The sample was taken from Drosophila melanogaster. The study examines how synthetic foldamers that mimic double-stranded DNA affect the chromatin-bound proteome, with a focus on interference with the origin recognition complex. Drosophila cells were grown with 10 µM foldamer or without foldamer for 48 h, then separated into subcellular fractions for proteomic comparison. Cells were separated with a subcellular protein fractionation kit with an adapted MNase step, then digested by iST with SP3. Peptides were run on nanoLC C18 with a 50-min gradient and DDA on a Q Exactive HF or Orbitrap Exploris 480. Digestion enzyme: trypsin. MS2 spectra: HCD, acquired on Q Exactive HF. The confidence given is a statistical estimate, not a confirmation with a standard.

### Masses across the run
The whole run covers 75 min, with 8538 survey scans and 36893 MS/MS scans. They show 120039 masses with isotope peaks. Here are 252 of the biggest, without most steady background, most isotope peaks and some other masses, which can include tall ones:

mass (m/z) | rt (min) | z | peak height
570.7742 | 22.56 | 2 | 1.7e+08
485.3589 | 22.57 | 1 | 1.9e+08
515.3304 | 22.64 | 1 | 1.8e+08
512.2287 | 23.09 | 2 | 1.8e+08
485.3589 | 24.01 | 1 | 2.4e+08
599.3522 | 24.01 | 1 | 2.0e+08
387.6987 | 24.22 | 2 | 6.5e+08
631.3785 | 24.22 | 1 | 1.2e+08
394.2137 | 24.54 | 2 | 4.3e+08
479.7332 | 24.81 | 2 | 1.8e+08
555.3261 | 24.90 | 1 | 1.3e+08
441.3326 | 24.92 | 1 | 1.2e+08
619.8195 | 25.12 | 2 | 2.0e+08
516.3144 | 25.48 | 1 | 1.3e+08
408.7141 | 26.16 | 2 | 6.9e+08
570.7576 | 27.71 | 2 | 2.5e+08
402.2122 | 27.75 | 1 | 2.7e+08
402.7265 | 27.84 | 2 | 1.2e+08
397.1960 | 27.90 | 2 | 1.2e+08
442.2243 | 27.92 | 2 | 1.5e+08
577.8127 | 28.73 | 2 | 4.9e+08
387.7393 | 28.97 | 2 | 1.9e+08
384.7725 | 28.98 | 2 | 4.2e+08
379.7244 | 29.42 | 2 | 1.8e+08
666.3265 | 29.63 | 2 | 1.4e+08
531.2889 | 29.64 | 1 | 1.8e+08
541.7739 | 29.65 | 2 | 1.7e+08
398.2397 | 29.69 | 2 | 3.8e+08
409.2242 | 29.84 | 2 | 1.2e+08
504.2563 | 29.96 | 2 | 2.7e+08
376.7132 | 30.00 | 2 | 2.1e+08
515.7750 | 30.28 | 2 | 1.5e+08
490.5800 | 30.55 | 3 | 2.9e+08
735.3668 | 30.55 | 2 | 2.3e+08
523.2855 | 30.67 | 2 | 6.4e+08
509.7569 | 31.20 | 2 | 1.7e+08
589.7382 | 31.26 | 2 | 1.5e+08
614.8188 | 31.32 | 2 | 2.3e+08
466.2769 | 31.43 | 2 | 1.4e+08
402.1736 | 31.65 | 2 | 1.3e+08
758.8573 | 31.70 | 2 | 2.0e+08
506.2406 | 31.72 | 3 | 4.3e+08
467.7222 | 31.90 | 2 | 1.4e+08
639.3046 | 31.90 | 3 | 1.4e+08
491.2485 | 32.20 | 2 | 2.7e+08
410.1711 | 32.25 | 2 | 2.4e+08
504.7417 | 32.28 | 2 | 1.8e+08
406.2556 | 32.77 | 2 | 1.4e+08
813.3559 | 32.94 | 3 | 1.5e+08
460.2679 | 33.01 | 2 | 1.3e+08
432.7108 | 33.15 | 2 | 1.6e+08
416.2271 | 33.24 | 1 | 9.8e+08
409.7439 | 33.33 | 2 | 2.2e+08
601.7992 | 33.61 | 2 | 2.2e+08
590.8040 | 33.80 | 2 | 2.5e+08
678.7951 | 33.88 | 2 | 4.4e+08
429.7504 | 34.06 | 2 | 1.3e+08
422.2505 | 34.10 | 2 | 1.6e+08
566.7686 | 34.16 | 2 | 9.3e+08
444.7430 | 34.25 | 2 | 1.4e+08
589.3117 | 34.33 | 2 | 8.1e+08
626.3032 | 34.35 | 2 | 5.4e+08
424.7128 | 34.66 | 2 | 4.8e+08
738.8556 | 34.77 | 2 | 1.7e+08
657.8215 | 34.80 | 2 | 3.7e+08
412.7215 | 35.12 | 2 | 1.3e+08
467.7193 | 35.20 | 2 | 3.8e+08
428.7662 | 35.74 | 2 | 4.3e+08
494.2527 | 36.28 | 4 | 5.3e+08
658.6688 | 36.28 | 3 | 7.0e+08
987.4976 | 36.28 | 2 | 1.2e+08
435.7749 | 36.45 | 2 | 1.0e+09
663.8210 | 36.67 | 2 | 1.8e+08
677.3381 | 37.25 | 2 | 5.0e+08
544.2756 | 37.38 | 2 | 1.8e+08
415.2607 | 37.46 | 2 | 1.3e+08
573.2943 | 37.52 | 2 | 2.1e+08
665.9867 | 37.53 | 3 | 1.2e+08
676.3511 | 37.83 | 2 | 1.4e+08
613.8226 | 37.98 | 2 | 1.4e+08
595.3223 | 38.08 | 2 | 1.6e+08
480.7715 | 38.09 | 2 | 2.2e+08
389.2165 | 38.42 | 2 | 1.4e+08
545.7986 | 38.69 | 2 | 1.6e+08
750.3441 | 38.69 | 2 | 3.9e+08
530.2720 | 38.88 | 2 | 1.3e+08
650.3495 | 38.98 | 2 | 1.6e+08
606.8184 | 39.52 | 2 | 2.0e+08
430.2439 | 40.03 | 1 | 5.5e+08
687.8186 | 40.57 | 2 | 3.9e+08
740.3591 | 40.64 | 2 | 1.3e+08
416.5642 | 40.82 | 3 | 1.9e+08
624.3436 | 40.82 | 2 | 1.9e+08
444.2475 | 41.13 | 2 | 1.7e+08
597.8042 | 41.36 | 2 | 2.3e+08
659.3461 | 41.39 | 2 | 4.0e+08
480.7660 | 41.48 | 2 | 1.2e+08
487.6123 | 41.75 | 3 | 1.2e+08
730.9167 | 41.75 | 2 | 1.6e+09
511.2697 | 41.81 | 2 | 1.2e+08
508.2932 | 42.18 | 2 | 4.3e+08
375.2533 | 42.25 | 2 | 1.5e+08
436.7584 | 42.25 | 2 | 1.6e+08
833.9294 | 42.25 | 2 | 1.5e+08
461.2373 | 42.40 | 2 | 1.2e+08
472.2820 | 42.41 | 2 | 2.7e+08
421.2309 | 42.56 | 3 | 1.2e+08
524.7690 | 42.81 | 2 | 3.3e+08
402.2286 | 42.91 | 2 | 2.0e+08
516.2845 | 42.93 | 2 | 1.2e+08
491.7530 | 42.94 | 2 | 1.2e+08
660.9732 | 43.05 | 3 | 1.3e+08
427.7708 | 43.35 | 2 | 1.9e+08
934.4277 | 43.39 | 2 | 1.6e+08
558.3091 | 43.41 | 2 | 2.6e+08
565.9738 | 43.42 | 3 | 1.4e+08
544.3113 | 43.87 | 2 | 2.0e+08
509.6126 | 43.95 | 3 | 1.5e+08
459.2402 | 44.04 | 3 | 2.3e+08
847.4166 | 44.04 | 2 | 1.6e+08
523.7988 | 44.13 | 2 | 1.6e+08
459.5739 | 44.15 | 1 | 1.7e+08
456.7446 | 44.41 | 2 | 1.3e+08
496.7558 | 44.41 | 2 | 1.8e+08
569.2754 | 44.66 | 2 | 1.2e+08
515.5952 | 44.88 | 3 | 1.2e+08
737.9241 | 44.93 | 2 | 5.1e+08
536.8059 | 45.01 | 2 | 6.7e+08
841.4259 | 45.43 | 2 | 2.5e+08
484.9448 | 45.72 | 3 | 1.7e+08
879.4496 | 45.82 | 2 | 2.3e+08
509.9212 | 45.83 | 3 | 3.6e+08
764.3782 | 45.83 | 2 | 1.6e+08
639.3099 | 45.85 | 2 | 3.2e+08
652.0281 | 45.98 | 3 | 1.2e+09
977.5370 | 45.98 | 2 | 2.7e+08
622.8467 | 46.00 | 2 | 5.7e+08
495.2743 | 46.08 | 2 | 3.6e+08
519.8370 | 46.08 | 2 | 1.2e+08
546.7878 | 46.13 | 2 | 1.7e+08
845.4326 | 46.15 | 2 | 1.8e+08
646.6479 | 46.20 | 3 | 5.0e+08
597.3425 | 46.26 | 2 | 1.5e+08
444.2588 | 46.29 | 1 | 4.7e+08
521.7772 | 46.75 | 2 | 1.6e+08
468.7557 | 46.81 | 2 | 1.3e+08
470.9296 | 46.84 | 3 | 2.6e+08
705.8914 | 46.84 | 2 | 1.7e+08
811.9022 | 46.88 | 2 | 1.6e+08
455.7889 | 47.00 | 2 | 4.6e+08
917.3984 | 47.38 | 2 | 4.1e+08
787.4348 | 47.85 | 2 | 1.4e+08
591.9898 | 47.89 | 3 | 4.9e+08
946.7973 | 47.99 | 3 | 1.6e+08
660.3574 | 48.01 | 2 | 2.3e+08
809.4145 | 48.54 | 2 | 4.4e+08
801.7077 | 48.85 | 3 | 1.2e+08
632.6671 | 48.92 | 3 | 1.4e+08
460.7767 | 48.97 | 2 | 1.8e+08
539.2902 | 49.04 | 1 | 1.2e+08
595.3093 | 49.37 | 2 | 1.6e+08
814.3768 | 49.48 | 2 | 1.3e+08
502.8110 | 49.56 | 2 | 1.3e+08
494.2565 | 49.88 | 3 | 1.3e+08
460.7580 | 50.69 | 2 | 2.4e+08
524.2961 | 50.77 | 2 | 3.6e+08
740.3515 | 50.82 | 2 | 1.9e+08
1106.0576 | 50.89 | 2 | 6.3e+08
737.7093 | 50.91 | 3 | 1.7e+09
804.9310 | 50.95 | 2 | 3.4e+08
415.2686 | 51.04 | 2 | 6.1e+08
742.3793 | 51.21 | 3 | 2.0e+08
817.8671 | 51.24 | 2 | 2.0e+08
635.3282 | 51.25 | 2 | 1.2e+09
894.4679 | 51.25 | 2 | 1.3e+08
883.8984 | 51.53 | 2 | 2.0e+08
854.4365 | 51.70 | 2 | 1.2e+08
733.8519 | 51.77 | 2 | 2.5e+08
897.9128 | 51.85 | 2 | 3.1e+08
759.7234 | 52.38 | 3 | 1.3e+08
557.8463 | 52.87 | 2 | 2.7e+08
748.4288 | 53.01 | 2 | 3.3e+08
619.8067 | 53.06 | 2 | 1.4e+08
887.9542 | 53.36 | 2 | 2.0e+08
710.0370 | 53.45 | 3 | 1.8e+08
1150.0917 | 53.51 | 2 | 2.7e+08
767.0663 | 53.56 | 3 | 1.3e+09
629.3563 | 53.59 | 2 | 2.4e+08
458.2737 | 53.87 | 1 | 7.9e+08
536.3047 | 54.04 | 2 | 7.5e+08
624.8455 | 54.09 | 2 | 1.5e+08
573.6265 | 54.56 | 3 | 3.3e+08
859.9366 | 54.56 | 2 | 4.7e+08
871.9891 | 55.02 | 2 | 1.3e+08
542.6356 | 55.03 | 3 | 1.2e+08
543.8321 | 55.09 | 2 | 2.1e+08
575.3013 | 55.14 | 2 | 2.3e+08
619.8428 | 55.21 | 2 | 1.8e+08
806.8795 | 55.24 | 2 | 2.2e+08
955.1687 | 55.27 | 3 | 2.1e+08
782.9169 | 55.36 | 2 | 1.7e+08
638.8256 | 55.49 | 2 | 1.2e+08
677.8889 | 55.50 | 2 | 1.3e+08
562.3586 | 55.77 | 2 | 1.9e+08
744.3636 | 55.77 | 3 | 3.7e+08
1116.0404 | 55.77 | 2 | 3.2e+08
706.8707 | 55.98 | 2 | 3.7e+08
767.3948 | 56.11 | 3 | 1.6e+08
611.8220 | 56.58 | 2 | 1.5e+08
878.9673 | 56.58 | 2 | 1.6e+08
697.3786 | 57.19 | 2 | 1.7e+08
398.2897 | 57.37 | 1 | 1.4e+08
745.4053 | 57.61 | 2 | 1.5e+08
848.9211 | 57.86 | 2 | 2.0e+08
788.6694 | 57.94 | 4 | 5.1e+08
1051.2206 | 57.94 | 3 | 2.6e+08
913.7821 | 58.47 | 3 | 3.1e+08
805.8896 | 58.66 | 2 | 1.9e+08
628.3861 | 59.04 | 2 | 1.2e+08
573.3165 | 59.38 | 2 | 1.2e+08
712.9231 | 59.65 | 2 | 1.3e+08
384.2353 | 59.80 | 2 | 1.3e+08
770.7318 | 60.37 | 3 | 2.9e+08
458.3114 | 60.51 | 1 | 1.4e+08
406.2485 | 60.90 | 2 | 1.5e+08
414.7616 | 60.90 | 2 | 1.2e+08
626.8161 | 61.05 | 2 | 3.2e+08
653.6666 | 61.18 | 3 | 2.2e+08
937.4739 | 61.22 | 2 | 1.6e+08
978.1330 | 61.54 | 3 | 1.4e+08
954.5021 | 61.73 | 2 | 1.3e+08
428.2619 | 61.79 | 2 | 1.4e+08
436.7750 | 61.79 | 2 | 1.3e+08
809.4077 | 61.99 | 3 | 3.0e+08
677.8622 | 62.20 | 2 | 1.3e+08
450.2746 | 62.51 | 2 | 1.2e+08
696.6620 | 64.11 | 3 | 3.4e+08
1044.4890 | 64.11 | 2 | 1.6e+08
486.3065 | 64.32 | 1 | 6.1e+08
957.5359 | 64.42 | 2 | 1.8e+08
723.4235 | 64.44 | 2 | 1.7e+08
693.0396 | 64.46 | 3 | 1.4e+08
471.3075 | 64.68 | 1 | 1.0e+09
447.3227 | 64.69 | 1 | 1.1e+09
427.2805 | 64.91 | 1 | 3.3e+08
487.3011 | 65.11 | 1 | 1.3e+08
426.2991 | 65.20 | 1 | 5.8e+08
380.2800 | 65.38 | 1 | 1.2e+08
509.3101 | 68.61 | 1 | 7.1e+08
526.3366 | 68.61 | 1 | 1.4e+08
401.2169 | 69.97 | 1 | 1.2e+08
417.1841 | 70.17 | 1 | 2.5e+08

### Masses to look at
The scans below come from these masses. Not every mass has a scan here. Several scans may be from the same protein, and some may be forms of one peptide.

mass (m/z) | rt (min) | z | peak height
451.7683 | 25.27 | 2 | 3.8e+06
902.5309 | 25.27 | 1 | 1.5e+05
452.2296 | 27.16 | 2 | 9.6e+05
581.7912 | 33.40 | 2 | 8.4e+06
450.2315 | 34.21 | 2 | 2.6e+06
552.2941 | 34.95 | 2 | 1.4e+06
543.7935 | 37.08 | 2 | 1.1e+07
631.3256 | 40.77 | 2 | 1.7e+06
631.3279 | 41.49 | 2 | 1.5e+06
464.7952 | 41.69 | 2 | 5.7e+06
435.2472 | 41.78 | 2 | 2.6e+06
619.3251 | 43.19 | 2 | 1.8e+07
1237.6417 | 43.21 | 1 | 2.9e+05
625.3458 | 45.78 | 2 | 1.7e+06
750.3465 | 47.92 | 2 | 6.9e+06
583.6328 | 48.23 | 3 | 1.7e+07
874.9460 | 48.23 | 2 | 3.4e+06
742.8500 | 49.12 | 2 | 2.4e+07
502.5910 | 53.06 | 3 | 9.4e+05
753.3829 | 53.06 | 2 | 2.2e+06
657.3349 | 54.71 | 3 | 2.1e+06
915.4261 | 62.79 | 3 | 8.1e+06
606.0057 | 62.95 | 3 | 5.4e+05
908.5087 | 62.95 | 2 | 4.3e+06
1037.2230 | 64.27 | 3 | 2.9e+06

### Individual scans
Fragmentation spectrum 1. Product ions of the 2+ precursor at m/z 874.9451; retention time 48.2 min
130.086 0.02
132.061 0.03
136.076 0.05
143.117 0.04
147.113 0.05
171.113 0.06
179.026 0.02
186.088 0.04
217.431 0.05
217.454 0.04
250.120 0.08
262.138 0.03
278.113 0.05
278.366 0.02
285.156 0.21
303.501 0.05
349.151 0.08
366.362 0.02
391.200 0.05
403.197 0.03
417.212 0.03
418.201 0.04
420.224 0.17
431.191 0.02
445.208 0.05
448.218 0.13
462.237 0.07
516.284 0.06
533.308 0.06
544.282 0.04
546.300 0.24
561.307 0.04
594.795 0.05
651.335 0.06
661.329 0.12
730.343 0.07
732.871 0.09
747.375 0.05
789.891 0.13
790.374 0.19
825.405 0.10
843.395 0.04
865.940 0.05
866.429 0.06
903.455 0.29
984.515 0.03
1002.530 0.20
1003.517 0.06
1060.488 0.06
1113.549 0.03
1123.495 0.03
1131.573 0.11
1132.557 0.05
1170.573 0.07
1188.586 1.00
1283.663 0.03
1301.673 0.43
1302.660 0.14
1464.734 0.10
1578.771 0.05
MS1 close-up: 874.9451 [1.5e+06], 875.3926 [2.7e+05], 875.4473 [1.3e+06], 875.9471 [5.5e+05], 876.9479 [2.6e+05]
What each peak is: 147.11 = y1+ +K; 262.14 = y2+ +D; 546.30 = y4+ +QR; 661.33 = y5+ +D; 790.37 = y6+ +E; 903.46 = y7+ +L; 1002.53 = y8+ +V; 1131.57 = y9+ +E; 1188.59 = y10+ +G; 594.80 = y10++; 1301.67 = y11+ +L; 651.34 = y11++; 1464.73 = y12+ +Y; 732.87 = y12++; 1578.77 = y13+ +N; 789.89 = y13++; 825.41 = y14++ +A; 171.11 = b2+ +VA; 285.16 = b3+ +N; 448.22 = b4+ +Y; 561.31 = b5+ +L; 747.38 = b7+ +GE; 130.09 = y1-NH3+; 984.52 = y8-H2O+; 1113.55 = y9-H2O+; 1170.57 = y10-H2O+; 1283.66 = y11-H2O+; 431.19 = b4-NH3+; 544.28 = b5-NH3+; 730.34 = b7-NH3+; 143.12 = a2+; 420.22 = a4+; 533.31 = a5+; 865.94 = p-H2O++; 866.43 = p-NH3++; 186.09 = int(AN); 250.12 = int(NY-CO); 278.11 = int(NY); 349.15 = int(ANY); 391.20 = int(NYL); 462.24 = int(ANYL); 136.08 = Y immonium
Proposed peptide: VANYLGEVLEDQRDK (confidence 99%)
Source protein: V-type proton ATPase subunit C (Vha44, Q9V7N5)

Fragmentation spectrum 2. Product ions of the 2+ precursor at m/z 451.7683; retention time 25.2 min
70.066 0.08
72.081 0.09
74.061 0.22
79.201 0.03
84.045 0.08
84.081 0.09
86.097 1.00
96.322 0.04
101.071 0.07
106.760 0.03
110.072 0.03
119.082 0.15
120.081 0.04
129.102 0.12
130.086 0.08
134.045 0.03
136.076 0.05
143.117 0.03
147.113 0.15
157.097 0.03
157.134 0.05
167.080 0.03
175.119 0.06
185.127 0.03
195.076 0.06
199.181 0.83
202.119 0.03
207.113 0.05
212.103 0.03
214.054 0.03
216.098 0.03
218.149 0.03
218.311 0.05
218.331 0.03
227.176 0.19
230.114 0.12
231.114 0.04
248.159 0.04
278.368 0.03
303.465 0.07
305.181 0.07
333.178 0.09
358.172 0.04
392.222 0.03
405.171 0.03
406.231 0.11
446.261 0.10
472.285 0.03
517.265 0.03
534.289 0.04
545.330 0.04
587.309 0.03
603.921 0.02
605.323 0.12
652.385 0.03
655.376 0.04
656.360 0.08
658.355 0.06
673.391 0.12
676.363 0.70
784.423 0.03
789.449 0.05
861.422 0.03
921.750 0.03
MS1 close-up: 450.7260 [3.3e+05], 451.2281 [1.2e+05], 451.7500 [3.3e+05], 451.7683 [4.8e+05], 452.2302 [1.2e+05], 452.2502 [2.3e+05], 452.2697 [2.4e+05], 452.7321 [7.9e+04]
What each peak is: 147.11 = y1+ +K; 248.16 = y2+ +T; 305.18 = y3+ +G; 406.23 = y4+ +T; 534.29 = y5+ +Q; 605.32 = y6+ +A; 676.36 = y7+ +A; 789.45 = y8+ +I; 227.18 = b2+ +LI; 655.38 = b7+; 129.10 = y1-H2O+; 130.09 = y1-NH3+; 517.27 = y5-NH3+; 587.31 = y6-H2O+; 658.36 = y7-H2O+; 199.18 = a2+; 157.13 = int(IA-CO); 185.13 = int(IA); 74.06 = T immonium; 84.05 = Q-NH3 immonium; 84.08 = K-NH3 immonium; 86.10 = L/I immonium; 101.07 = Q immonium
Proposed peptide: LIAAQTGTK (confidence 99%)
Source protein: Ubiquitin-like protein 5 (ubl, Q9V998)
Probable second peptide in the scan: TQQVLGEK (2+), giving 230.11 = b2+; 333.18 = y3+; 358.17 = b3+; 446.26 = y4+; 545.33 = y5+; 673.39 = y6+

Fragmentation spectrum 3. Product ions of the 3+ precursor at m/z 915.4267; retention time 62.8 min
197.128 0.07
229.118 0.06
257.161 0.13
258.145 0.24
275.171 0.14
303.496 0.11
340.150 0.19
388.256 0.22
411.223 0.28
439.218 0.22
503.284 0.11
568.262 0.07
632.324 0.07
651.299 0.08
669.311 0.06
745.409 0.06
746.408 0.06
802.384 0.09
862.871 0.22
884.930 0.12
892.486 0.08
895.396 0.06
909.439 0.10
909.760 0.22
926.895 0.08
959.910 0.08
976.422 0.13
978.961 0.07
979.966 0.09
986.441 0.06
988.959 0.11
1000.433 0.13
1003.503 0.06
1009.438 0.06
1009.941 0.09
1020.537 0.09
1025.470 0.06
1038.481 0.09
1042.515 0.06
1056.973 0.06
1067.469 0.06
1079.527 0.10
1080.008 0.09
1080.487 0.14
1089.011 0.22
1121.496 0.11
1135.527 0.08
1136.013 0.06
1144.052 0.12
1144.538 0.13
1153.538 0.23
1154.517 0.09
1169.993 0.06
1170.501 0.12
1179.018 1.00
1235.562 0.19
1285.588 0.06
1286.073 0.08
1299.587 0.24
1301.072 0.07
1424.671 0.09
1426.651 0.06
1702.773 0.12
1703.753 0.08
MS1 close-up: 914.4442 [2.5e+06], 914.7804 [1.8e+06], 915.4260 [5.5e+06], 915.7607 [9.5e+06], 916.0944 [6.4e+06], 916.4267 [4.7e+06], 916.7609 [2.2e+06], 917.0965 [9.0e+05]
What each peak is: none
Proposed peptide: no reliable match

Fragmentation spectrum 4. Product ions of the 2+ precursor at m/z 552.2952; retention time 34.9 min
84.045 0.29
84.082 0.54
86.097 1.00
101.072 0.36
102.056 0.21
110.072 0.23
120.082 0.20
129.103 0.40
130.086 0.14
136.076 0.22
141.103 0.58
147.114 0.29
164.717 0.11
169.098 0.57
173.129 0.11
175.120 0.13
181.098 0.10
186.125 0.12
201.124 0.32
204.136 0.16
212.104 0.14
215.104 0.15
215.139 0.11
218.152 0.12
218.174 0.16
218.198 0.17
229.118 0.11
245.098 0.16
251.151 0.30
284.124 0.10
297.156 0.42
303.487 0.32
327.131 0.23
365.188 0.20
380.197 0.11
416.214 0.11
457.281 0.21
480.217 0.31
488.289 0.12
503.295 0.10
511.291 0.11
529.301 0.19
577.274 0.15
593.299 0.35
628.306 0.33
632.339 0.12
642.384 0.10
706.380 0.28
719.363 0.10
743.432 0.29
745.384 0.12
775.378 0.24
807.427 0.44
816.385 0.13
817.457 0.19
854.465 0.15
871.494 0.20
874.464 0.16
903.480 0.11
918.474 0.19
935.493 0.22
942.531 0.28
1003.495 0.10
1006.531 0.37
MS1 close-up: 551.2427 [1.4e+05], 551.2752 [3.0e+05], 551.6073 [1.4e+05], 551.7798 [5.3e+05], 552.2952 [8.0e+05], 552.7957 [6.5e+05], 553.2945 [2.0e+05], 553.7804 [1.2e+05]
What each peak is: 147.11 = y1+ +K; 218.15 = y2+ +A; 365.19 = y3+ +M[+15.9949]; 480.22 = y4+ +D; 593.30 = y5+ +L; 706.38 = y6+ +L; 807.43 = y7+ +T; 935.49 = y8+ +Q; 1006.53 = y9+ +A; 169.10 = b2+ +PA; 297.16 = b3+ +Q; 511.29 = b5+ +TL; 129.10 = y1-H2O+; 130.09 = y1-NH3+; 201.12 = y2-NH3+; 416.21 = y4-CH4SO+; 529.30 = y5-CH4SO+; 642.38 = y6-CH4SO+; 743.43 = y7-CH4SO+; 871.49 = y8-CH4SO+; 918.47 = y8-NH3+; 942.53 = y9-CH4SO+; 380.20 = b4-H2O+; 141.10 = a2+; 215.14 = int(TL); 229.12 = int(LD); 84.05 = Q-NH3 immonium; 84.08 = K-NH3 immonium; 86.10 = L/I immonium; 101.07 = Q immonium
Proposed peptide: PAQTLLDM[+15.9949]AK (confidence 99%)
Source protein: Trifunctional enzyme subunit alpha, mitochondrial (Mtpalpha, Q9V397)

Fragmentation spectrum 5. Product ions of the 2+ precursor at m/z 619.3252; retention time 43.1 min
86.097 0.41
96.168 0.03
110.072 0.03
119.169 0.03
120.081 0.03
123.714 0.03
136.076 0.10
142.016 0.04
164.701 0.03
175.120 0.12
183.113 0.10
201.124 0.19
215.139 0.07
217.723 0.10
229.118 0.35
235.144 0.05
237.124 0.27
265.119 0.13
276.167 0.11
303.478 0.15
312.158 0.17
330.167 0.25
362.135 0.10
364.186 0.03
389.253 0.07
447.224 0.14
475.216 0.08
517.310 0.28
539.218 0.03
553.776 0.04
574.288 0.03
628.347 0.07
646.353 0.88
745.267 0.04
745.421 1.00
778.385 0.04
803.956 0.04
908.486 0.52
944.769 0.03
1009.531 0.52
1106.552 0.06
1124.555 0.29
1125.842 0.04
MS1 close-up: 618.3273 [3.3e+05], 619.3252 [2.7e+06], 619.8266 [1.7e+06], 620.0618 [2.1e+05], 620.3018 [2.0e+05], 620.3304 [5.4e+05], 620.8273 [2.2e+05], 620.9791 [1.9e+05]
What each peak is: 175.12 = y1+ +R; 276.17 = y2+ +T; 389.25 = y3+ +I; 517.31 = y4+ +Q; 646.35 = y5+ +E; 745.42 = y6+ +V; 908.49 = y7+ +Y; 1009.53 = y8+ +T; 1124.56 = y9+ +D; 229.12 = b2+ +LD; 330.17 = b3+ +T; 628.35 = y5-H2O+; 1106.55 = y9-H2O+; 553.78 = y9-H2O++; 312.16 = b3-H2O+; 475.22 = b4-H2O+; 574.29 = b5-H2O+; 201.12 = a2+; 215.14 = int(IT); 237.12 = int(TY-CO); 265.12 = int(TY); 364.19 = int(TYV); 86.10 = L/I immonium; 136.08 = Y immonium
Proposed peptide: LDTYVEQITR (confidence 99%)
Source protein: V-type proton ATPase subunit C (Vha44, Q9V7N5)

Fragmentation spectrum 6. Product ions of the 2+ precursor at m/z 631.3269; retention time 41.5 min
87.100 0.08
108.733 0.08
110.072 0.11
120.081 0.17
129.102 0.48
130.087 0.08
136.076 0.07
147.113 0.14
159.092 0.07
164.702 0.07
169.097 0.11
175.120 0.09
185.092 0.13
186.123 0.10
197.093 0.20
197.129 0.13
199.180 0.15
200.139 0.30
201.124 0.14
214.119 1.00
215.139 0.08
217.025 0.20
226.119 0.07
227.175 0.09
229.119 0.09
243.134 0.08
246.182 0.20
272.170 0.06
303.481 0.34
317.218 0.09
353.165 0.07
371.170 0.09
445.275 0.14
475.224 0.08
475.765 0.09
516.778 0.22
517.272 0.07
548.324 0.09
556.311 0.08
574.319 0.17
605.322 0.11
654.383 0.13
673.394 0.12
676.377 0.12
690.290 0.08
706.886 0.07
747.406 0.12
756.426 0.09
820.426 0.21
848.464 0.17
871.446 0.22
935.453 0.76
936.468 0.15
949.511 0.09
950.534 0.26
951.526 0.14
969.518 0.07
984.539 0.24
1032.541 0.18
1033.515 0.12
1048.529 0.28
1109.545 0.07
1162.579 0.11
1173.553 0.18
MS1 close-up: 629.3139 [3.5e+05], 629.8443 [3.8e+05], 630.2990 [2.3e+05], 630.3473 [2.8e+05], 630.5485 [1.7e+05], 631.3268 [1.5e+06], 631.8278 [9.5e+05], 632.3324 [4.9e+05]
What each peak is: 246.18 = y2+ +KV; 317.22 = y3+ +A; 445.28 = y4+ +Q; 574.32 = y5+ +E; 673.39 = y6+ +V; 820.43 = y7+ +M[+15.9949]; 935.45 = y8+ +D; 1048.53 = y9+ +I; 1162.58 = y10+ +N; 214.12 = b2+ +VN; 556.31 = y5-H2O+; 756.43 = y7-CH4SO+; 984.54 = y9-CH4SO+; 197.09 = b2-NH3+; 186.12 = a2+; 475.22 = int(IDM[+15.9949]V)
Proposed peptide: VNIDM[+15.9949]VEQAKV (confidence 99%)
Source protein: V-type proton ATPase subunit C (Vha44, Q9V7N5)

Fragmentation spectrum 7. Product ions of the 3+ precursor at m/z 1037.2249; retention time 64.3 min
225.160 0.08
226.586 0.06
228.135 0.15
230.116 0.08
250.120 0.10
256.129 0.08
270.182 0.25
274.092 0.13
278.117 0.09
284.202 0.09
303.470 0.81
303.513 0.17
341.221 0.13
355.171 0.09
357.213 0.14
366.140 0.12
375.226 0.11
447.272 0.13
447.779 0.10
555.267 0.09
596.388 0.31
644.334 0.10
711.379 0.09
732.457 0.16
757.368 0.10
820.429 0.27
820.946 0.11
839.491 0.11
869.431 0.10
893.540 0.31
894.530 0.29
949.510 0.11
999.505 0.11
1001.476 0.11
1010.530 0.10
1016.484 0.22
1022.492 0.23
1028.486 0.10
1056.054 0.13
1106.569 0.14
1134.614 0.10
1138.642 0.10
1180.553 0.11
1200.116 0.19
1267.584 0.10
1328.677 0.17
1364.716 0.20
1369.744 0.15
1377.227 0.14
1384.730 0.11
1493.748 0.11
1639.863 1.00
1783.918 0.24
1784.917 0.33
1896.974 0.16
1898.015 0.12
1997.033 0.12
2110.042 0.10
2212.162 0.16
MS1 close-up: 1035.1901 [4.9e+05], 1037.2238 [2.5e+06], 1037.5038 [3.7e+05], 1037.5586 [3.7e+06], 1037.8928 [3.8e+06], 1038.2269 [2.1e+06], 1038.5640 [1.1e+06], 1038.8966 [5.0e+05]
What each peak is: 375.23 = y3+ +VEK; 839.49 = y7+; 1138.64 = y10+ +AEV; 1639.86 = y15+; 820.43 = y15++; 1997.03 = y18+ +DEL; 1328.68 = y25++; 270.18 = b3+ +VGI; 357.21 = y3-H2O+; 230.12 = int(AGT)
Proposed peptide: VGILAGTTTSVLDELPDSTTAEVLTHIVEK (confidence 60%)
Source protein: Cytosolic Fe-S cluster assembly factor Nubp2 homolog (Nubp2, Q9VPD2), if the peptide is right

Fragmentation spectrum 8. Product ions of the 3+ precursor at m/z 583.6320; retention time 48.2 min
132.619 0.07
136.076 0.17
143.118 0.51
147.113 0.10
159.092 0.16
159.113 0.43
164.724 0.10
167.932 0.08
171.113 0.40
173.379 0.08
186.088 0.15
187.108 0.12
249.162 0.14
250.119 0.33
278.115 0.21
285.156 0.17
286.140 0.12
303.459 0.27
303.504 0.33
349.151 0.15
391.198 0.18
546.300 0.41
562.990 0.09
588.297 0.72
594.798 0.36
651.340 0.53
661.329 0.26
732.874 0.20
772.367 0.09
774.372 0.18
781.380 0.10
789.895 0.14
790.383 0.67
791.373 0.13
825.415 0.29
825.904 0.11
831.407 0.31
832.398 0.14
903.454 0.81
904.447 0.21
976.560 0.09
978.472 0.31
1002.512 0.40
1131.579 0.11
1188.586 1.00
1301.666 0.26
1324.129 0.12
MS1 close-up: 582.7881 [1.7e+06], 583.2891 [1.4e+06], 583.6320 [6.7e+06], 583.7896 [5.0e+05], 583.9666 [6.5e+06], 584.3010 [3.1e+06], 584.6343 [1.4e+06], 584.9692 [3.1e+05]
Same neutral mass as scan 1, in a different charge state and at about the same time. Shared peaks include that scan's y9+, y10+, y10++, y11+, y11++, y12++, y13++ and y14++.
What each peak is: 147.11 = y1+ +K; 546.30 = y4+ +QRD; 661.33 = y5+ +D; 903.45 = y7+ +LE; 1002.51 = y8+ +V; 1131.58 = y9+ +E; 1188.59 = y10+ +G; 594.80 = y10++; 1301.67 = y11+ +L; 651.34 = y11++; 732.87 = y12++ +Y; 789.90 = y13++ +N; 825.42 = y14++ +A; 171.11 = b2+ +VA; 285.16 = b3+ +N; 772.37 = y6-H2O+; 781.38 = y13-NH3++; 143.12 = a2+; 186.09 = int(AN); 250.12 = int(NY-CO); 278.12 = int(NY); 286.14 = int(GEV); 349.15 = int(ANY); 391.20 = int(NYL); 136.08 = Y immonium
Proposed peptide: VANYLGEVLEDQRDK (confidence 99%)
Source protein: V-type proton ATPase subunit C (Vha44, Q9V7N5)

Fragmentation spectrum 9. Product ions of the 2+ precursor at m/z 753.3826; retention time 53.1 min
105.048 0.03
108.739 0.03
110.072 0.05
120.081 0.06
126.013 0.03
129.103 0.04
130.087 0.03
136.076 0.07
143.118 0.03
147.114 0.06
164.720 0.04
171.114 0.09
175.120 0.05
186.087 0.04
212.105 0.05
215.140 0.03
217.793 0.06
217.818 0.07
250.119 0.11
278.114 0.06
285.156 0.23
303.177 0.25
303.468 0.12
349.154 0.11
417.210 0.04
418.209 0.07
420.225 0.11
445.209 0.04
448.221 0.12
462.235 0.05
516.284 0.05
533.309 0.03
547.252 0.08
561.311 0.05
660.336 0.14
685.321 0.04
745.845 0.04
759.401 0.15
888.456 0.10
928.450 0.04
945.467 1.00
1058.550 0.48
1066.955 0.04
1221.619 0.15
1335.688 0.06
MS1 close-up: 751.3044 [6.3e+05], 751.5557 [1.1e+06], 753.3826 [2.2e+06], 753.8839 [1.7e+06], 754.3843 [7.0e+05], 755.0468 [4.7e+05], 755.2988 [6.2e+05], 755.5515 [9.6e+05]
Against scan 8, this peptide measures about 243.12 Da lighter. Shared peaks include that scan's b2+ and b3+. Moved by the same mass: scan 8's y4+ to 303.18 (y2+ here), y5+ to 418.21 (y3+ here), y7+ to 660.34 (y5+ here), y8+ to 759.40 (y6+ here), y9+ to 888.46 (y7+ here).
What each peak is: 175.12 = y1+ +R; 303.18 = y2+ +Q; 418.21 = y3+ +D; 547.25 = y4+ +E; 660.34 = y5+ +L; 759.40 = y6+ +V; 888.46 = y7+ +E; 945.47 = y8+ +G; 1058.55 = y9+ +L; 1221.62 = y10+ +Y; 171.11 = b2+ +VA; 285.16 = b3+ +N; 448.22 = b4+ +Y; 561.31 = b5+ +L; 928.45 = y8-NH3+; 143.12 = a2+; 420.23 = a4+; 533.31 = a5+; 186.09 = int(AN); 250.12 = int(NY-CO); 278.11 = int(NY); 349.15 = int(ANY); 462.24 = int(ANYL); 136.08 = Y immonium
Proposed peptide: VANYLGEVLEDQR (confidence 99%)
Source protein: V-type proton ATPase subunit C (Vha44, Q9V7N5)

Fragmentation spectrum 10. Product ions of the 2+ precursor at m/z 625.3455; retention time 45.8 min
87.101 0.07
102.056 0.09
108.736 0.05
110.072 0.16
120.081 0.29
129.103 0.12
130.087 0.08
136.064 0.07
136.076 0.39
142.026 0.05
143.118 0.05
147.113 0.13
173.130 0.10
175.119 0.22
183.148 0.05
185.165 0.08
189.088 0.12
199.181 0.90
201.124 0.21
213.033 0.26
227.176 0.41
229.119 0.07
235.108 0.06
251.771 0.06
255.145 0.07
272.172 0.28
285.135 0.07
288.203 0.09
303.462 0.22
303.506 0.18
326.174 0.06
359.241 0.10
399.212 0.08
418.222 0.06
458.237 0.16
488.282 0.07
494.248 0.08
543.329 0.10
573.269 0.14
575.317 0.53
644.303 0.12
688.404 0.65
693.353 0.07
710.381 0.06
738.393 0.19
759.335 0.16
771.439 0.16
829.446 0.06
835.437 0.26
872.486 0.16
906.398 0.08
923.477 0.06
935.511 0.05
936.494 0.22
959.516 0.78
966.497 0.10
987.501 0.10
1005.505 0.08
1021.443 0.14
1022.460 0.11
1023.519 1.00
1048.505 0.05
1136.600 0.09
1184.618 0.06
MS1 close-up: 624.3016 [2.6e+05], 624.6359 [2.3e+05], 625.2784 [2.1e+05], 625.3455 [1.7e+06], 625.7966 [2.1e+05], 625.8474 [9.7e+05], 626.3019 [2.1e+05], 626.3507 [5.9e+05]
What each peak is: 175.12 = y1+ +R; 288.20 = y2+ +I; 359.24 = y3+ +A; 488.28 = y4+ +E; 575.32 = y5+ +S; 688.40 = y6+ +L; 835.44 = y7+ +M[+15.9949]; 418.22 = y7++; 936.49 = y8+ +T; 1023.52 = y9+ +S; 1136.60 = y10+ +L; 227.18 = b2+ +IL; 771.44 = y7-CH4SO+; 872.49 = y8-CH4SO+; 959.52 = y9-CH4SO+; 1005.51 = y9-H2O+; 199.18 = a2+; 173.13 = int(LS-CO); 189.09 = int(ST); 201.12 = int(LS); 102.06 = E immonium
Proposed peptide: ILSTM[+15.9949]LSEAIR (confidence 99%)
Source protein: Trifunctional enzyme subunit alpha, mitochondrial (Mtpalpha, Q9V397)

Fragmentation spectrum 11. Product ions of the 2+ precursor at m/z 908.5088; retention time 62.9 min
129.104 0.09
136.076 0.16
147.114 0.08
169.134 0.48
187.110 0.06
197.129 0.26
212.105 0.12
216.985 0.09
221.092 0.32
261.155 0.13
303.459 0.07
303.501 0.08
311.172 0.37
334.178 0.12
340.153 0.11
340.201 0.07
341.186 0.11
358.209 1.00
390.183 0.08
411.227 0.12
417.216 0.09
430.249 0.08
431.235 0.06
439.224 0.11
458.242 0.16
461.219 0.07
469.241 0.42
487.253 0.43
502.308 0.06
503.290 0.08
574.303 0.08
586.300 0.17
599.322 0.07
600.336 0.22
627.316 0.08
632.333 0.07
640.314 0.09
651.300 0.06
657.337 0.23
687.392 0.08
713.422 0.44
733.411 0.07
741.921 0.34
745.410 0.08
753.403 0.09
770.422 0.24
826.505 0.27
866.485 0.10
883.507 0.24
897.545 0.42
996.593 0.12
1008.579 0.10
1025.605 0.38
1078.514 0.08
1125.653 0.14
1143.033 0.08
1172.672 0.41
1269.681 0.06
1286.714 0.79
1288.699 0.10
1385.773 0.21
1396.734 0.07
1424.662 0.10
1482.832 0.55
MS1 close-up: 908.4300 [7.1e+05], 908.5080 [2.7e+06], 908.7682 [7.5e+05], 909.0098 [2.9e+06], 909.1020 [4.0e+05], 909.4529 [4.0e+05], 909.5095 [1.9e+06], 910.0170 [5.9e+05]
What each peak is: 147.11 = y1+ +K; 261.16 = y2+ +N; 358.21 = y3+ +P; 487.25 = y4+ +E; 600.34 = y5+ +I; 713.42 = y6+ +L; 826.51 = y7+ +I; 897.55 = y8+ +A; 1025.61 = y9+ +Q; 1172.67 = y10+ +F; 1286.71 = y11+ +N; 1385.77 = y12+ +V; 1482.83 = y13+ +P; 741.92 = y13++; 221.09 = b2+ +YG; 334.18 = b3+ +L; 431.24 = b4+ +P; 129.10 = y1-H2O+; 340.20 = y3-H2O+; 341.19 = y3-NH3+; 469.24 = y4-H2O+; 1008.58 = y9-NH3+; 1269.68 = y11-NH3+; 733.41 = y13-NH3++; 627.32 = b6-NH3+; 169.13 = int(PV-CO); 197.13 = int(PV); 212.11 = int(PN); 311.17 = int(PVN); 458.24 = int(PVNF); 461.22 = int(NFQA); 586.30 = int(PVNFQ); 657.34 = int(PVNFQA); 136.08 = Y immonium
Proposed peptide: YGLPVNFQAILIEPNK (confidence 99%)
Source protein: V-type proton ATPase subunit C (Vha44, Q9V7N5)

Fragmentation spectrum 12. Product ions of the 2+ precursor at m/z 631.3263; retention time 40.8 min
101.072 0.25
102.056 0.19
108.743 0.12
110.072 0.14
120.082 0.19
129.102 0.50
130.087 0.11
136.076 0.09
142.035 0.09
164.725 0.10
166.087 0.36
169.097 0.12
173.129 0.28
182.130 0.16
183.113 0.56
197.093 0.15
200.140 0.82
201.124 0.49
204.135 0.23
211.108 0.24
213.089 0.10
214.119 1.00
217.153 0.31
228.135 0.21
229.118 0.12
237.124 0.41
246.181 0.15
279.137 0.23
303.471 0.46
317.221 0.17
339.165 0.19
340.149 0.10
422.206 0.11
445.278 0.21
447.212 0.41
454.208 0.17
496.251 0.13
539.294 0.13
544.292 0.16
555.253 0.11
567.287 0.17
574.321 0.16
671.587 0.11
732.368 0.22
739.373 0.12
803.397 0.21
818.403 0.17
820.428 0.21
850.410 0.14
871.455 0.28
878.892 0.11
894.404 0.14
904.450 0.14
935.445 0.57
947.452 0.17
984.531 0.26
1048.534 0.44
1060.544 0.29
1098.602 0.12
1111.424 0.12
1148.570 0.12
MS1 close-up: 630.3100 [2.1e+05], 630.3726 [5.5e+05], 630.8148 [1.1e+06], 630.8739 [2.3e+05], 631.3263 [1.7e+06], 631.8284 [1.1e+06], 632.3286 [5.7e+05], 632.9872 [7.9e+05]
The same precursor as scan 6. Shared peaks include scan 6's b2+, y2+, y3+, y4+, y5+, y7+, y8+ and y9+.
What each peak is: 246.18 = y2+ +KV; 317.22 = y3+ +A; 445.28 = y4+ +Q; 574.32 = y5+ +E; 820.43 = y7+ +M[+15.9949]V; 935.45 = y8+ +D; 1048.53 = y9+ +I; 214.12 = b2+ +VN; 803.40 = y7-NH3+; 871.46 = y8-CH4SO+; 197.09 = b2-NH3+; 101.07 = Q immonium; 102.06 = E immonium
Proposed peptide: VNIDM[+15.9949]VEQAKV (confidence 99%)
Source protein: V-type proton ATPase subunit C (Vha44, Q9V7N5)

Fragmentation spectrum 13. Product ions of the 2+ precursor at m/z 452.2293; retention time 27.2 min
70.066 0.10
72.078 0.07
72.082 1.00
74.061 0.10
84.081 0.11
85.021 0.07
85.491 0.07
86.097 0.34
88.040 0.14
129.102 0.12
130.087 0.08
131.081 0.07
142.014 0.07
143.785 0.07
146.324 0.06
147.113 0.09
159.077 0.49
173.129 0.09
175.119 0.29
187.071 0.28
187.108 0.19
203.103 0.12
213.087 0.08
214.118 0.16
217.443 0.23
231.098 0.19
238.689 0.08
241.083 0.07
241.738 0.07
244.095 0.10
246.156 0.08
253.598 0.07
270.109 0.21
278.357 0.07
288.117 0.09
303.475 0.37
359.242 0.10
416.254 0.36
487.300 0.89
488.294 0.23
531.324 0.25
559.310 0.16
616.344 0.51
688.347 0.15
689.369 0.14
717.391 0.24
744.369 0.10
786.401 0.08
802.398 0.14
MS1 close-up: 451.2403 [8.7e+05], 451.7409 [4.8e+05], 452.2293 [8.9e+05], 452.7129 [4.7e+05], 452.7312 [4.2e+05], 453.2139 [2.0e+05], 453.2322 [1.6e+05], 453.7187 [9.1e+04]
What each peak is: 175.12 = y1+ +R; 246.16 = y2+ +A; 359.24 = y3+ +L; 487.30 = y5+ +AG; 616.34 = y6+ +E; 717.39 = y7+ +T; 187.07 = b2+ +DA; 288.12 = b3+ +T; 270.11 = b3-H2O+; 88.04 = a1+; 159.08 = a2+; 203.10 = int(TE-CO); 213.09 = int(TE-H2O); 231.10 = int(TE); 74.06 = T immonium; 86.10 = L/I immonium
Proposed peptide: DATEAGLAR (confidence 99%)
Source protein: Trifunctional enzyme subunit alpha, mitochondrial (Mtpalpha, Q9V397)

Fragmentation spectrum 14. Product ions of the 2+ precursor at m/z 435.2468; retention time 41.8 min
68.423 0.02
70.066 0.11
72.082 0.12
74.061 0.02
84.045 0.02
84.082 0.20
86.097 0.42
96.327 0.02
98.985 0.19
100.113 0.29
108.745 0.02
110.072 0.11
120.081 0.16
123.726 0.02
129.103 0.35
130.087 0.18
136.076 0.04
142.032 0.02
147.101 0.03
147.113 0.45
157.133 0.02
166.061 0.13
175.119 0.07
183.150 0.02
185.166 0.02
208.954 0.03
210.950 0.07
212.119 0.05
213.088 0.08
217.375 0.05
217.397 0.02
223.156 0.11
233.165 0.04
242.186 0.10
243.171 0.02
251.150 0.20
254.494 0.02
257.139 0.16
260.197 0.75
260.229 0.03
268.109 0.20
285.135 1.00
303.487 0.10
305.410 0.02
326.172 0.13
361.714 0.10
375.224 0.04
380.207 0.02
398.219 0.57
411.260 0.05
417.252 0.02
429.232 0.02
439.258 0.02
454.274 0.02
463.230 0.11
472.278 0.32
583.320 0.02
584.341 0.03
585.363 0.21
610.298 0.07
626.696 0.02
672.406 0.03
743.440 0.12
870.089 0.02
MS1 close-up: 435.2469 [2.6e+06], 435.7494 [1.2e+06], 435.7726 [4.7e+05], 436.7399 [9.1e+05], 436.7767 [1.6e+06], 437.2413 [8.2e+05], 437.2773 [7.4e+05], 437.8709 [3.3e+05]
What each peak is: 147.11 = y1+ +K; 260.20 = y2+ +L; 375.22 = y3+ +D; 472.28 = y4+ +P; 585.36 = y5+ +I; 361.71 = y6++ +H; 285.14 = b2+ +FH; 398.22 = b3+ +I; 610.30 = b5+ +PD; 129.10 = y1-H2O+; 130.09 = y1-NH3+; 242.19 = y2-H2O+; 243.17 = y2-NH3+; 380.21 = b3-H2O+; 257.14 = a2+; 213.09 = int(PD); 223.16 = int(HI-CO); 251.15 = int(HI); 326.17 = int(IPD); 439.26 = int(IPDL); 463.23 = int(HIPD); 70.07 = P immonium; 84.08 = K-NH3 immonium; 86.10 = L/I immonium; 110.07 = H immonium; 120.08 = F immonium
Proposed peptide: FHIPDLK (confidence 99%)
Source protein: V-type proton ATPase subunit C (Vha44, Q9V7N5)

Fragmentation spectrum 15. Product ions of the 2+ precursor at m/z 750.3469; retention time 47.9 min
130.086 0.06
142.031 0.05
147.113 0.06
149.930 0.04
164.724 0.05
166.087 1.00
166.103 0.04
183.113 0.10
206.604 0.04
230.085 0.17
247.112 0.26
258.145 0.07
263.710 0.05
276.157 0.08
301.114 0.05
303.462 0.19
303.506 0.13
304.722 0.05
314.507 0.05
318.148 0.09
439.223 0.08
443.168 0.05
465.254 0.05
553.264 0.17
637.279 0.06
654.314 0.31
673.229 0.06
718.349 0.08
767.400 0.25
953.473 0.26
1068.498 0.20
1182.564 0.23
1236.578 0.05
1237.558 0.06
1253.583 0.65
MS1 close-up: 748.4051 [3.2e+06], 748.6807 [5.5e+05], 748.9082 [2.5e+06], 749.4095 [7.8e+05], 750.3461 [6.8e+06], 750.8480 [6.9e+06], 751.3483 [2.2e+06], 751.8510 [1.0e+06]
What each peak is: 147.11 = y1+ +K; 276.16 = y2+ +E; 439.22 = y3+ +Y; 553.26 = y4+ +N; 654.31 = y5+ +T; 767.40 = y6+ +L; 953.47 = y7+ +W; 1068.50 = y8+ +D; 1182.56 = y9+ +N; 1253.58 = y10+ +A; 247.11 = b2+ +VM[+15.9949]; 318.15 = b3+ +A; 130.09 = y1-NH3+; 258.15 = y2-H2O+; 637.28 = y5-NH3+; 1236.58 = y10-NH3+; 183.11 = b2-CH4SO+; 718.35 = p-CH4SO++; 301.11 = int(AND)
Proposed peptide: VM[+15.9949]ANDWLTNYEK (confidence 99%)
Source protein: V-type proton ATPase subunit C (Vha44, Q9V7N5)

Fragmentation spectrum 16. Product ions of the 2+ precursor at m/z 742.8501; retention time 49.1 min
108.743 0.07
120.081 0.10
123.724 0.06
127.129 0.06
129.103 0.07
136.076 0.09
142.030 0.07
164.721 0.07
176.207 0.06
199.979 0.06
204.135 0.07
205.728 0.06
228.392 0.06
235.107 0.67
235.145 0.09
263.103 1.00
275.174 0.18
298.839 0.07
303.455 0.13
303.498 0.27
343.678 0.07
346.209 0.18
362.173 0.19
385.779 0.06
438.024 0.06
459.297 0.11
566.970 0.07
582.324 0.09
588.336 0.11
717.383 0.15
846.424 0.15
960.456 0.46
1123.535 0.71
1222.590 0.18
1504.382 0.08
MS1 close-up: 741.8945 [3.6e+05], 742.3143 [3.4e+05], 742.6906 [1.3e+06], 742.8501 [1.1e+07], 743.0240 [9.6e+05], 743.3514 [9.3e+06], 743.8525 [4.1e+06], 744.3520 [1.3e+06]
What each peak is: 204.14 = y2+ +GK; 275.17 = y3+ +A; 346.21 = y4+ +A; 459.30 = y5+ +L; 588.34 = y6+ +E; 717.38 = y7+ +E; 846.42 = y8+ +E; 960.46 = y9+ +N; 1123.54 = y10+ +Y; 1222.59 = y11+ +V; 263.10 = b2+ +DF; 362.17 = b3+ +V; 129.10 = y1-H2O+; 235.11 = a2+; 120.08 = F immonium; 136.08 = Y immonium
Proposed peptide: DFVYNEEELAAGK (confidence 99%)
Source protein: V-type proton ATPase subunit C (Vha44, Q9V7N5)

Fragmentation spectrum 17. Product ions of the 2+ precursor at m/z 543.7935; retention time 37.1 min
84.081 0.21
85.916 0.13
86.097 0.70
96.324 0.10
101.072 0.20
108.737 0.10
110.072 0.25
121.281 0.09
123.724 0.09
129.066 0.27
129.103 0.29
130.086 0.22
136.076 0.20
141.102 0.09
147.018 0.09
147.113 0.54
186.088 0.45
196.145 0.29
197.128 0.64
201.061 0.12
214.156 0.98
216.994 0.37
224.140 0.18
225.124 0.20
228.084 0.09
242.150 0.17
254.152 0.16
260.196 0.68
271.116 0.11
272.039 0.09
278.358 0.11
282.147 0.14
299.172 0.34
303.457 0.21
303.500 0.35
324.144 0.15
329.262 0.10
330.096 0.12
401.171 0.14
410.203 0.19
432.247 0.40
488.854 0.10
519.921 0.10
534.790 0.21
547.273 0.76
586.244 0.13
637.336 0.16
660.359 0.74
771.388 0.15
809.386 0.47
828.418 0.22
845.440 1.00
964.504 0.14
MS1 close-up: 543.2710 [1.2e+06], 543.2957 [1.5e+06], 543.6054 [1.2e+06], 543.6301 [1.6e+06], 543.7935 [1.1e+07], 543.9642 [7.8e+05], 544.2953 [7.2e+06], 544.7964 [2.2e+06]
What each peak is: 147.11 = y1+ +K; 260.20 = y2+ +L; 432.25 = y4+ +GD; 547.27 = y5+ +D; 660.36 = y6+ +I; 845.44 = y8+ +GQ; 242.15 = b2+ +QI; 299.17 = b3+ +G; 129.10 = y1-H2O+; 130.09 = y1-NH3+; 771.39 = y7-NH3+; 828.42 = y8-NH3+; 224.14 = b2-H2O+; 225.12 = b2-NH3+; 282.15 = b3-NH3+; 410.20 = b4-NH3+; 637.34 = b6-H2O+; 809.39 = b8-H2O+; 101.07 = a1+; 214.16 = a2+; 534.79 = p-H2O++; 186.09 = int(GQ); 401.17 = int(IDGD); 84.08 = K-NH3 immonium; 86.10 = L/I immonium
Proposed peptide: QIGQIDGDLK (confidence 99%)
Source protein: V-type proton ATPase subunit C (Vha44, Q9V7N5)

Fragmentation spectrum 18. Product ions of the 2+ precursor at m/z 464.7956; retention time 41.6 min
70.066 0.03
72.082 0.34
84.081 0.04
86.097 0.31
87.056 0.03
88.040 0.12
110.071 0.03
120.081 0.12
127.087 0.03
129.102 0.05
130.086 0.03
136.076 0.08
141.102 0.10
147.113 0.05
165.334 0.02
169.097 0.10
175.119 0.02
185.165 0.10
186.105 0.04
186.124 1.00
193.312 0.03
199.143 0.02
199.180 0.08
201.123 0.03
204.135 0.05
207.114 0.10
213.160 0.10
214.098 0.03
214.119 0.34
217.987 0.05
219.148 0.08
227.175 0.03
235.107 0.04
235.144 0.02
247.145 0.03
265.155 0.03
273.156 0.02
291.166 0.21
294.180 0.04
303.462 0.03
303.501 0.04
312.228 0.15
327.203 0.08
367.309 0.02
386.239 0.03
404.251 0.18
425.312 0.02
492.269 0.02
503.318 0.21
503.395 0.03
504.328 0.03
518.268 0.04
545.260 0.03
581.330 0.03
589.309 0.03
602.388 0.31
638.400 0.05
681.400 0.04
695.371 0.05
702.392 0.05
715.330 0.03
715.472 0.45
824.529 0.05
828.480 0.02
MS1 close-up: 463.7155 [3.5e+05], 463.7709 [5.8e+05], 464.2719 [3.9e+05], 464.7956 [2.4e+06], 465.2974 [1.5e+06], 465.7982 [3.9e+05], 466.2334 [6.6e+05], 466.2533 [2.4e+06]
What each peak is: 147.11 = y1+ +K; 204.14 = y2+ +G; 291.17 = y3+ +S; 404.25 = y4+ +L; 503.32 = y5+ +V; 602.39 = y6+ +V; 715.47 = y7+ +I; 214.12 = b2+ +NV; 327.20 = b3+ +I; 129.10 = y1-H2O+; 130.09 = y1-NH3+; 273.16 = y3-H2O+; 386.24 = y4-H2O+; 87.06 = a1+; 186.12 = a2+; 185.17 = int(VI-CO); 199.14 = int(VV); 201.12 = int(LS); 213.16 = int(VI); 312.23 = int(VIV); 425.31 = int(IVVL); 72.08 = V immonium; 84.08 = K-NH3 immonium; 86.10 = L/I immonium
Proposed peptide: NVIVVLSGK (confidence 99%)
Source protein: Cytosolic Fe-S cluster assembly factor Nubp2 homolog (Nubp2, Q9VPD2)

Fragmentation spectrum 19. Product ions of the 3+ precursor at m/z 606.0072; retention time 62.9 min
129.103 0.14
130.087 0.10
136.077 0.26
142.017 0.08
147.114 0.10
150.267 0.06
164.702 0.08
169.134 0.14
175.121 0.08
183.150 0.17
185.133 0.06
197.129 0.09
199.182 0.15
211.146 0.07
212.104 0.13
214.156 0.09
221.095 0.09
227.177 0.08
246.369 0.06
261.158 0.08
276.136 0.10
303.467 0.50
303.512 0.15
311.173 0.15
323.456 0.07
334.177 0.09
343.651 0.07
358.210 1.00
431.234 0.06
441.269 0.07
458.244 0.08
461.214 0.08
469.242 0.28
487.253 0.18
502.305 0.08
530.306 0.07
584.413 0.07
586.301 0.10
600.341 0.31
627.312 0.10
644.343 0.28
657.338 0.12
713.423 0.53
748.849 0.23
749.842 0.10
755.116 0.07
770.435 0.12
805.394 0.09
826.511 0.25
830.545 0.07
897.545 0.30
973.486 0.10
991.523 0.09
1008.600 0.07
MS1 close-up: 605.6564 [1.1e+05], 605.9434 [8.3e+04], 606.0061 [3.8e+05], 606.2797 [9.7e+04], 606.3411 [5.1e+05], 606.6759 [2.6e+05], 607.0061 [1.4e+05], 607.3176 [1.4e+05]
Same neutral mass as scan 11, in a different charge state and at about the same time. Recurring here: that scan's y1+, y2+, y3+, y4+, y5+, y6+, y7+ and y8+.
What each peak is: 147.11 = y1+ +K; 261.16 = y2+ +N; 358.21 = y3+ +P; 487.25 = y4+ +E; 600.34 = y5+ +I; 713.42 = y6+ +L; 826.51 = y7+ +I; 897.55 = y8+ +A; 221.10 = b2+ +YG; 334.18 = b3+ +L; 431.23 = b4+ +P; 530.31 = b5+ +V; 644.34 = b6+ +N; 129.10 = y1-H2O+; 130.09 = y1-NH3+; 469.24 = y4-H2O+; 627.31 = b6-NH3+; 973.49 = b9-NH3+; 502.31 = a5+; 169.13 = int(PV-CO); 183.15 = int(LP-CO); 197.13 = int(PV); 199.18 = int(IL-CO); 211.15 = int(LP); 212.10 = int(PN); 227.18 = int(IL); 276.14 = int(FQ); 311.17 = int(PVN); 458.24 = int(PVNF); 461.21 = int(NFQA); 586.30 = int(PVNFQ); 657.34 = int(PVNFQA); 136.08 = Y immonium
Proposed peptide: YGLPVNFQAILIEPNK (confidence 99%)
Source protein: V-type proton ATPase subunit C (Vha44, Q9V7N5)

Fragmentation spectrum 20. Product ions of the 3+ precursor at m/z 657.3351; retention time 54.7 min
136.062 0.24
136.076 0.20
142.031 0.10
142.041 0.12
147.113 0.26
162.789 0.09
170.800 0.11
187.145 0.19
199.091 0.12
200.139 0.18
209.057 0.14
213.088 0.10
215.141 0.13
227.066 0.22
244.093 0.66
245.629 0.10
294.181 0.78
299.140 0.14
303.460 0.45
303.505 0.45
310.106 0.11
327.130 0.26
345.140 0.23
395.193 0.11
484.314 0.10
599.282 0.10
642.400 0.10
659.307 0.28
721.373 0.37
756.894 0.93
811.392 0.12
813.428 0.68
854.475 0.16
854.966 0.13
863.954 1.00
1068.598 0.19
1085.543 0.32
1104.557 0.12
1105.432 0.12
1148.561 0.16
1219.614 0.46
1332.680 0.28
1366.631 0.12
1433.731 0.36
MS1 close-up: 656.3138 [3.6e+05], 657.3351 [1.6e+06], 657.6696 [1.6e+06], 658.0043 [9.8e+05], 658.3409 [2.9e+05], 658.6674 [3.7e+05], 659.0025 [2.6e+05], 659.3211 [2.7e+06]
What each peak is: 147.11 = y1+ +K; 294.18 = y2+ +F; 659.31 = y5+ +YSD; 721.37 = y12++; 756.89 = y13++ +A; 813.43 = y14++ +L; 863.95 = y15++ +T; 244.09 = b2+ +DQ; 345.14 = b3+ +T; 227.07 = b2-NH3+; 327.13 = b3-H2O+; 187.15 = int(TL-CO); 215.14 = int(TL); 136.08 = Y immonium
Proposed peptide: DQTLASLRPTLDYSDFK (confidence 90%)
Source protein: Trifunctional enzyme subunit alpha, mitochondrial (Mtpalpha, Q9V397)

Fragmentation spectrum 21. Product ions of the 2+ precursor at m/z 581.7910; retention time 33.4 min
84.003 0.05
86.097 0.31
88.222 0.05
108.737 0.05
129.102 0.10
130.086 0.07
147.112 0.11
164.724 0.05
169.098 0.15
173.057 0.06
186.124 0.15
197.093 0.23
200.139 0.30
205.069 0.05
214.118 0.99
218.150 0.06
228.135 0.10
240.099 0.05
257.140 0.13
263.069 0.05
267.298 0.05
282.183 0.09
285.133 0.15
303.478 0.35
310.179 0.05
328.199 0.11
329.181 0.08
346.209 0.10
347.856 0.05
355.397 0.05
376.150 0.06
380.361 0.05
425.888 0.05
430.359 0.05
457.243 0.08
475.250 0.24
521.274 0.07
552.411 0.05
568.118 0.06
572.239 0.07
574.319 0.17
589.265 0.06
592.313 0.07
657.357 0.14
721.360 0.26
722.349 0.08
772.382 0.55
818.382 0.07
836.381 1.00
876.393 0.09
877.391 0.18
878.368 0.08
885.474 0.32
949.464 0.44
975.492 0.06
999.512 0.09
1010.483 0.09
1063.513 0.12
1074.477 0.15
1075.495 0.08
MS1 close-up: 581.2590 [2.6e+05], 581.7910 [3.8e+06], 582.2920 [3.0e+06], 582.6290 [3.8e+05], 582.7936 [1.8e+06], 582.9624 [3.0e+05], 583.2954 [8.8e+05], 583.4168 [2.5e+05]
Relative to scan 12, this peptide measures about 99.07 Da lighter. Shared peaks include that scan's b2+. Shifted by that mass: that scan's y2+ to 147.11 (y1+ here), y3+ to 218.15 (y2+ here), y4+ to 346.21 (y3+ here), y5+ to 475.25 (y4+ here), y7+ to 721.36 (y6+ here).
What each peak is: 147.11 = y1+ +K; 218.15 = y2+ +A; 346.21 = y3+ +Q; 475.25 = y4+ +E; 574.32 = y5+ +V; 721.36 = y6+ +M[+15.9949]; 836.38 = y7+ +D; 949.46 = y8+ +I; 1063.51 = y9+ +N; 214.12 = b2+ +VN; 589.27 = b5+ +IDM[+15.9949]; 129.10 = y1-H2O+; 130.09 = y1-NH3+; 200.14 = y2-H2O+; 328.20 = y3-H2O+; 329.18 = y3-NH3+; 457.24 = y4-H2O+; 657.36 = y6-CH4SO+; 772.38 = y7-CH4SO+; 999.51 = y9-CH4SO+; 197.09 = b2-NH3+; 310.18 = b3-NH3+; 572.24 = b5-NH3+; 186.12 = a2+; 228.14 = int(NI); 263.07 = int(DM[+15.9949]); 376.15 = int(IDM[+15.9949]); 86.10 = L/I immonium
Proposed peptide: VNIDM[+15.9949]VEQAK (confidence 99%)
Source protein: V-type proton ATPase subunit C (Vha44, Q9V7N5)

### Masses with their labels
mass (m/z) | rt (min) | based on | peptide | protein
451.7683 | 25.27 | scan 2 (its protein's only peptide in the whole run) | LIAAQTGTK | ubl (rests on one peptide)
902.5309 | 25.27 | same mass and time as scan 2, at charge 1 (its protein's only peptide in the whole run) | LIAAQTGTK | ubl (rests on one peptide)
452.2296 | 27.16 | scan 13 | DATEAGLAR | Mtpalpha
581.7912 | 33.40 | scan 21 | VNIDM[+15.9949]VEQAK | Vha44
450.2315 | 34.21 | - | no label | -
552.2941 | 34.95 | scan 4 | PAQTLLDM[+15.9949]AK | Mtpalpha
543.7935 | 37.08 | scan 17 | QIGQIDGDLK | Vha44
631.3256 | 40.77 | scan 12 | VNIDM[+15.9949]VEQAKV | Vha44
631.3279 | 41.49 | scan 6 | VNIDM[+15.9949]VEQAKV | Vha44
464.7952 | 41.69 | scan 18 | NVIVVLSGK | Nubp2
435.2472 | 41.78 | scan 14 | FHIPDLK | Vha44
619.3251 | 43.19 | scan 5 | LDTYVEQITR | Vha44
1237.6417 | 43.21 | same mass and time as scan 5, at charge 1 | LDTYVEQITR | Vha44
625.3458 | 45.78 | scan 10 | ILSTM[+15.9949]LSEAIR | Mtpalpha
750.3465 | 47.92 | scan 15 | VM[+15.9949]ANDWLTNYEK | Vha44
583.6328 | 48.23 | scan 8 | VANYLGEVLEDQRDK | Vha44
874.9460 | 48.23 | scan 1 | VANYLGEVLEDQRDK | Vha44
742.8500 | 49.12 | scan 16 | DFVYNEEELAAGK | Vha44
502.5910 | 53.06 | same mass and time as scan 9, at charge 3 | VANYLGEVLEDQR | Vha44
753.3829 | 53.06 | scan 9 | VANYLGEVLEDQR | Vha44
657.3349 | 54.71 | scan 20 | DQTLASLRPTLDYSDFK | Mtpalpha
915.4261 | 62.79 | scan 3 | no label | -
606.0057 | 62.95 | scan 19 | YGLPVNFQAILIEPNK | Vha44
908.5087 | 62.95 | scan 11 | YGLPVNFQAILIEPNK | Vha44
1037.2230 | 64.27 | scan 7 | VGILAGTTTSVLDELPDSTTAEVLTHIVEK (uncertain) | Nubp2, if the peptide is right

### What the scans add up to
- Scans 1, 5, 6, 8, 9, 11, 12, 14, 15, 16, 17, 19 and 21: 10 peptides of V-type proton ATPase subunit C (Vha44, Q9V7N5). These scans cover residues 39-45, 62-71, 73-87, 577-586, 641-652, 699-711, 759-774 and 826-836 of its 836 residues.
- Scans 4, 10, 13 and 20: 4 peptides of Trifunctional enzyme subunit alpha, mitochondrial (Mtpalpha, Q9V397). These scans cover residues 403-411, 435-451, 562-572 and 759-768 of its 783 residues.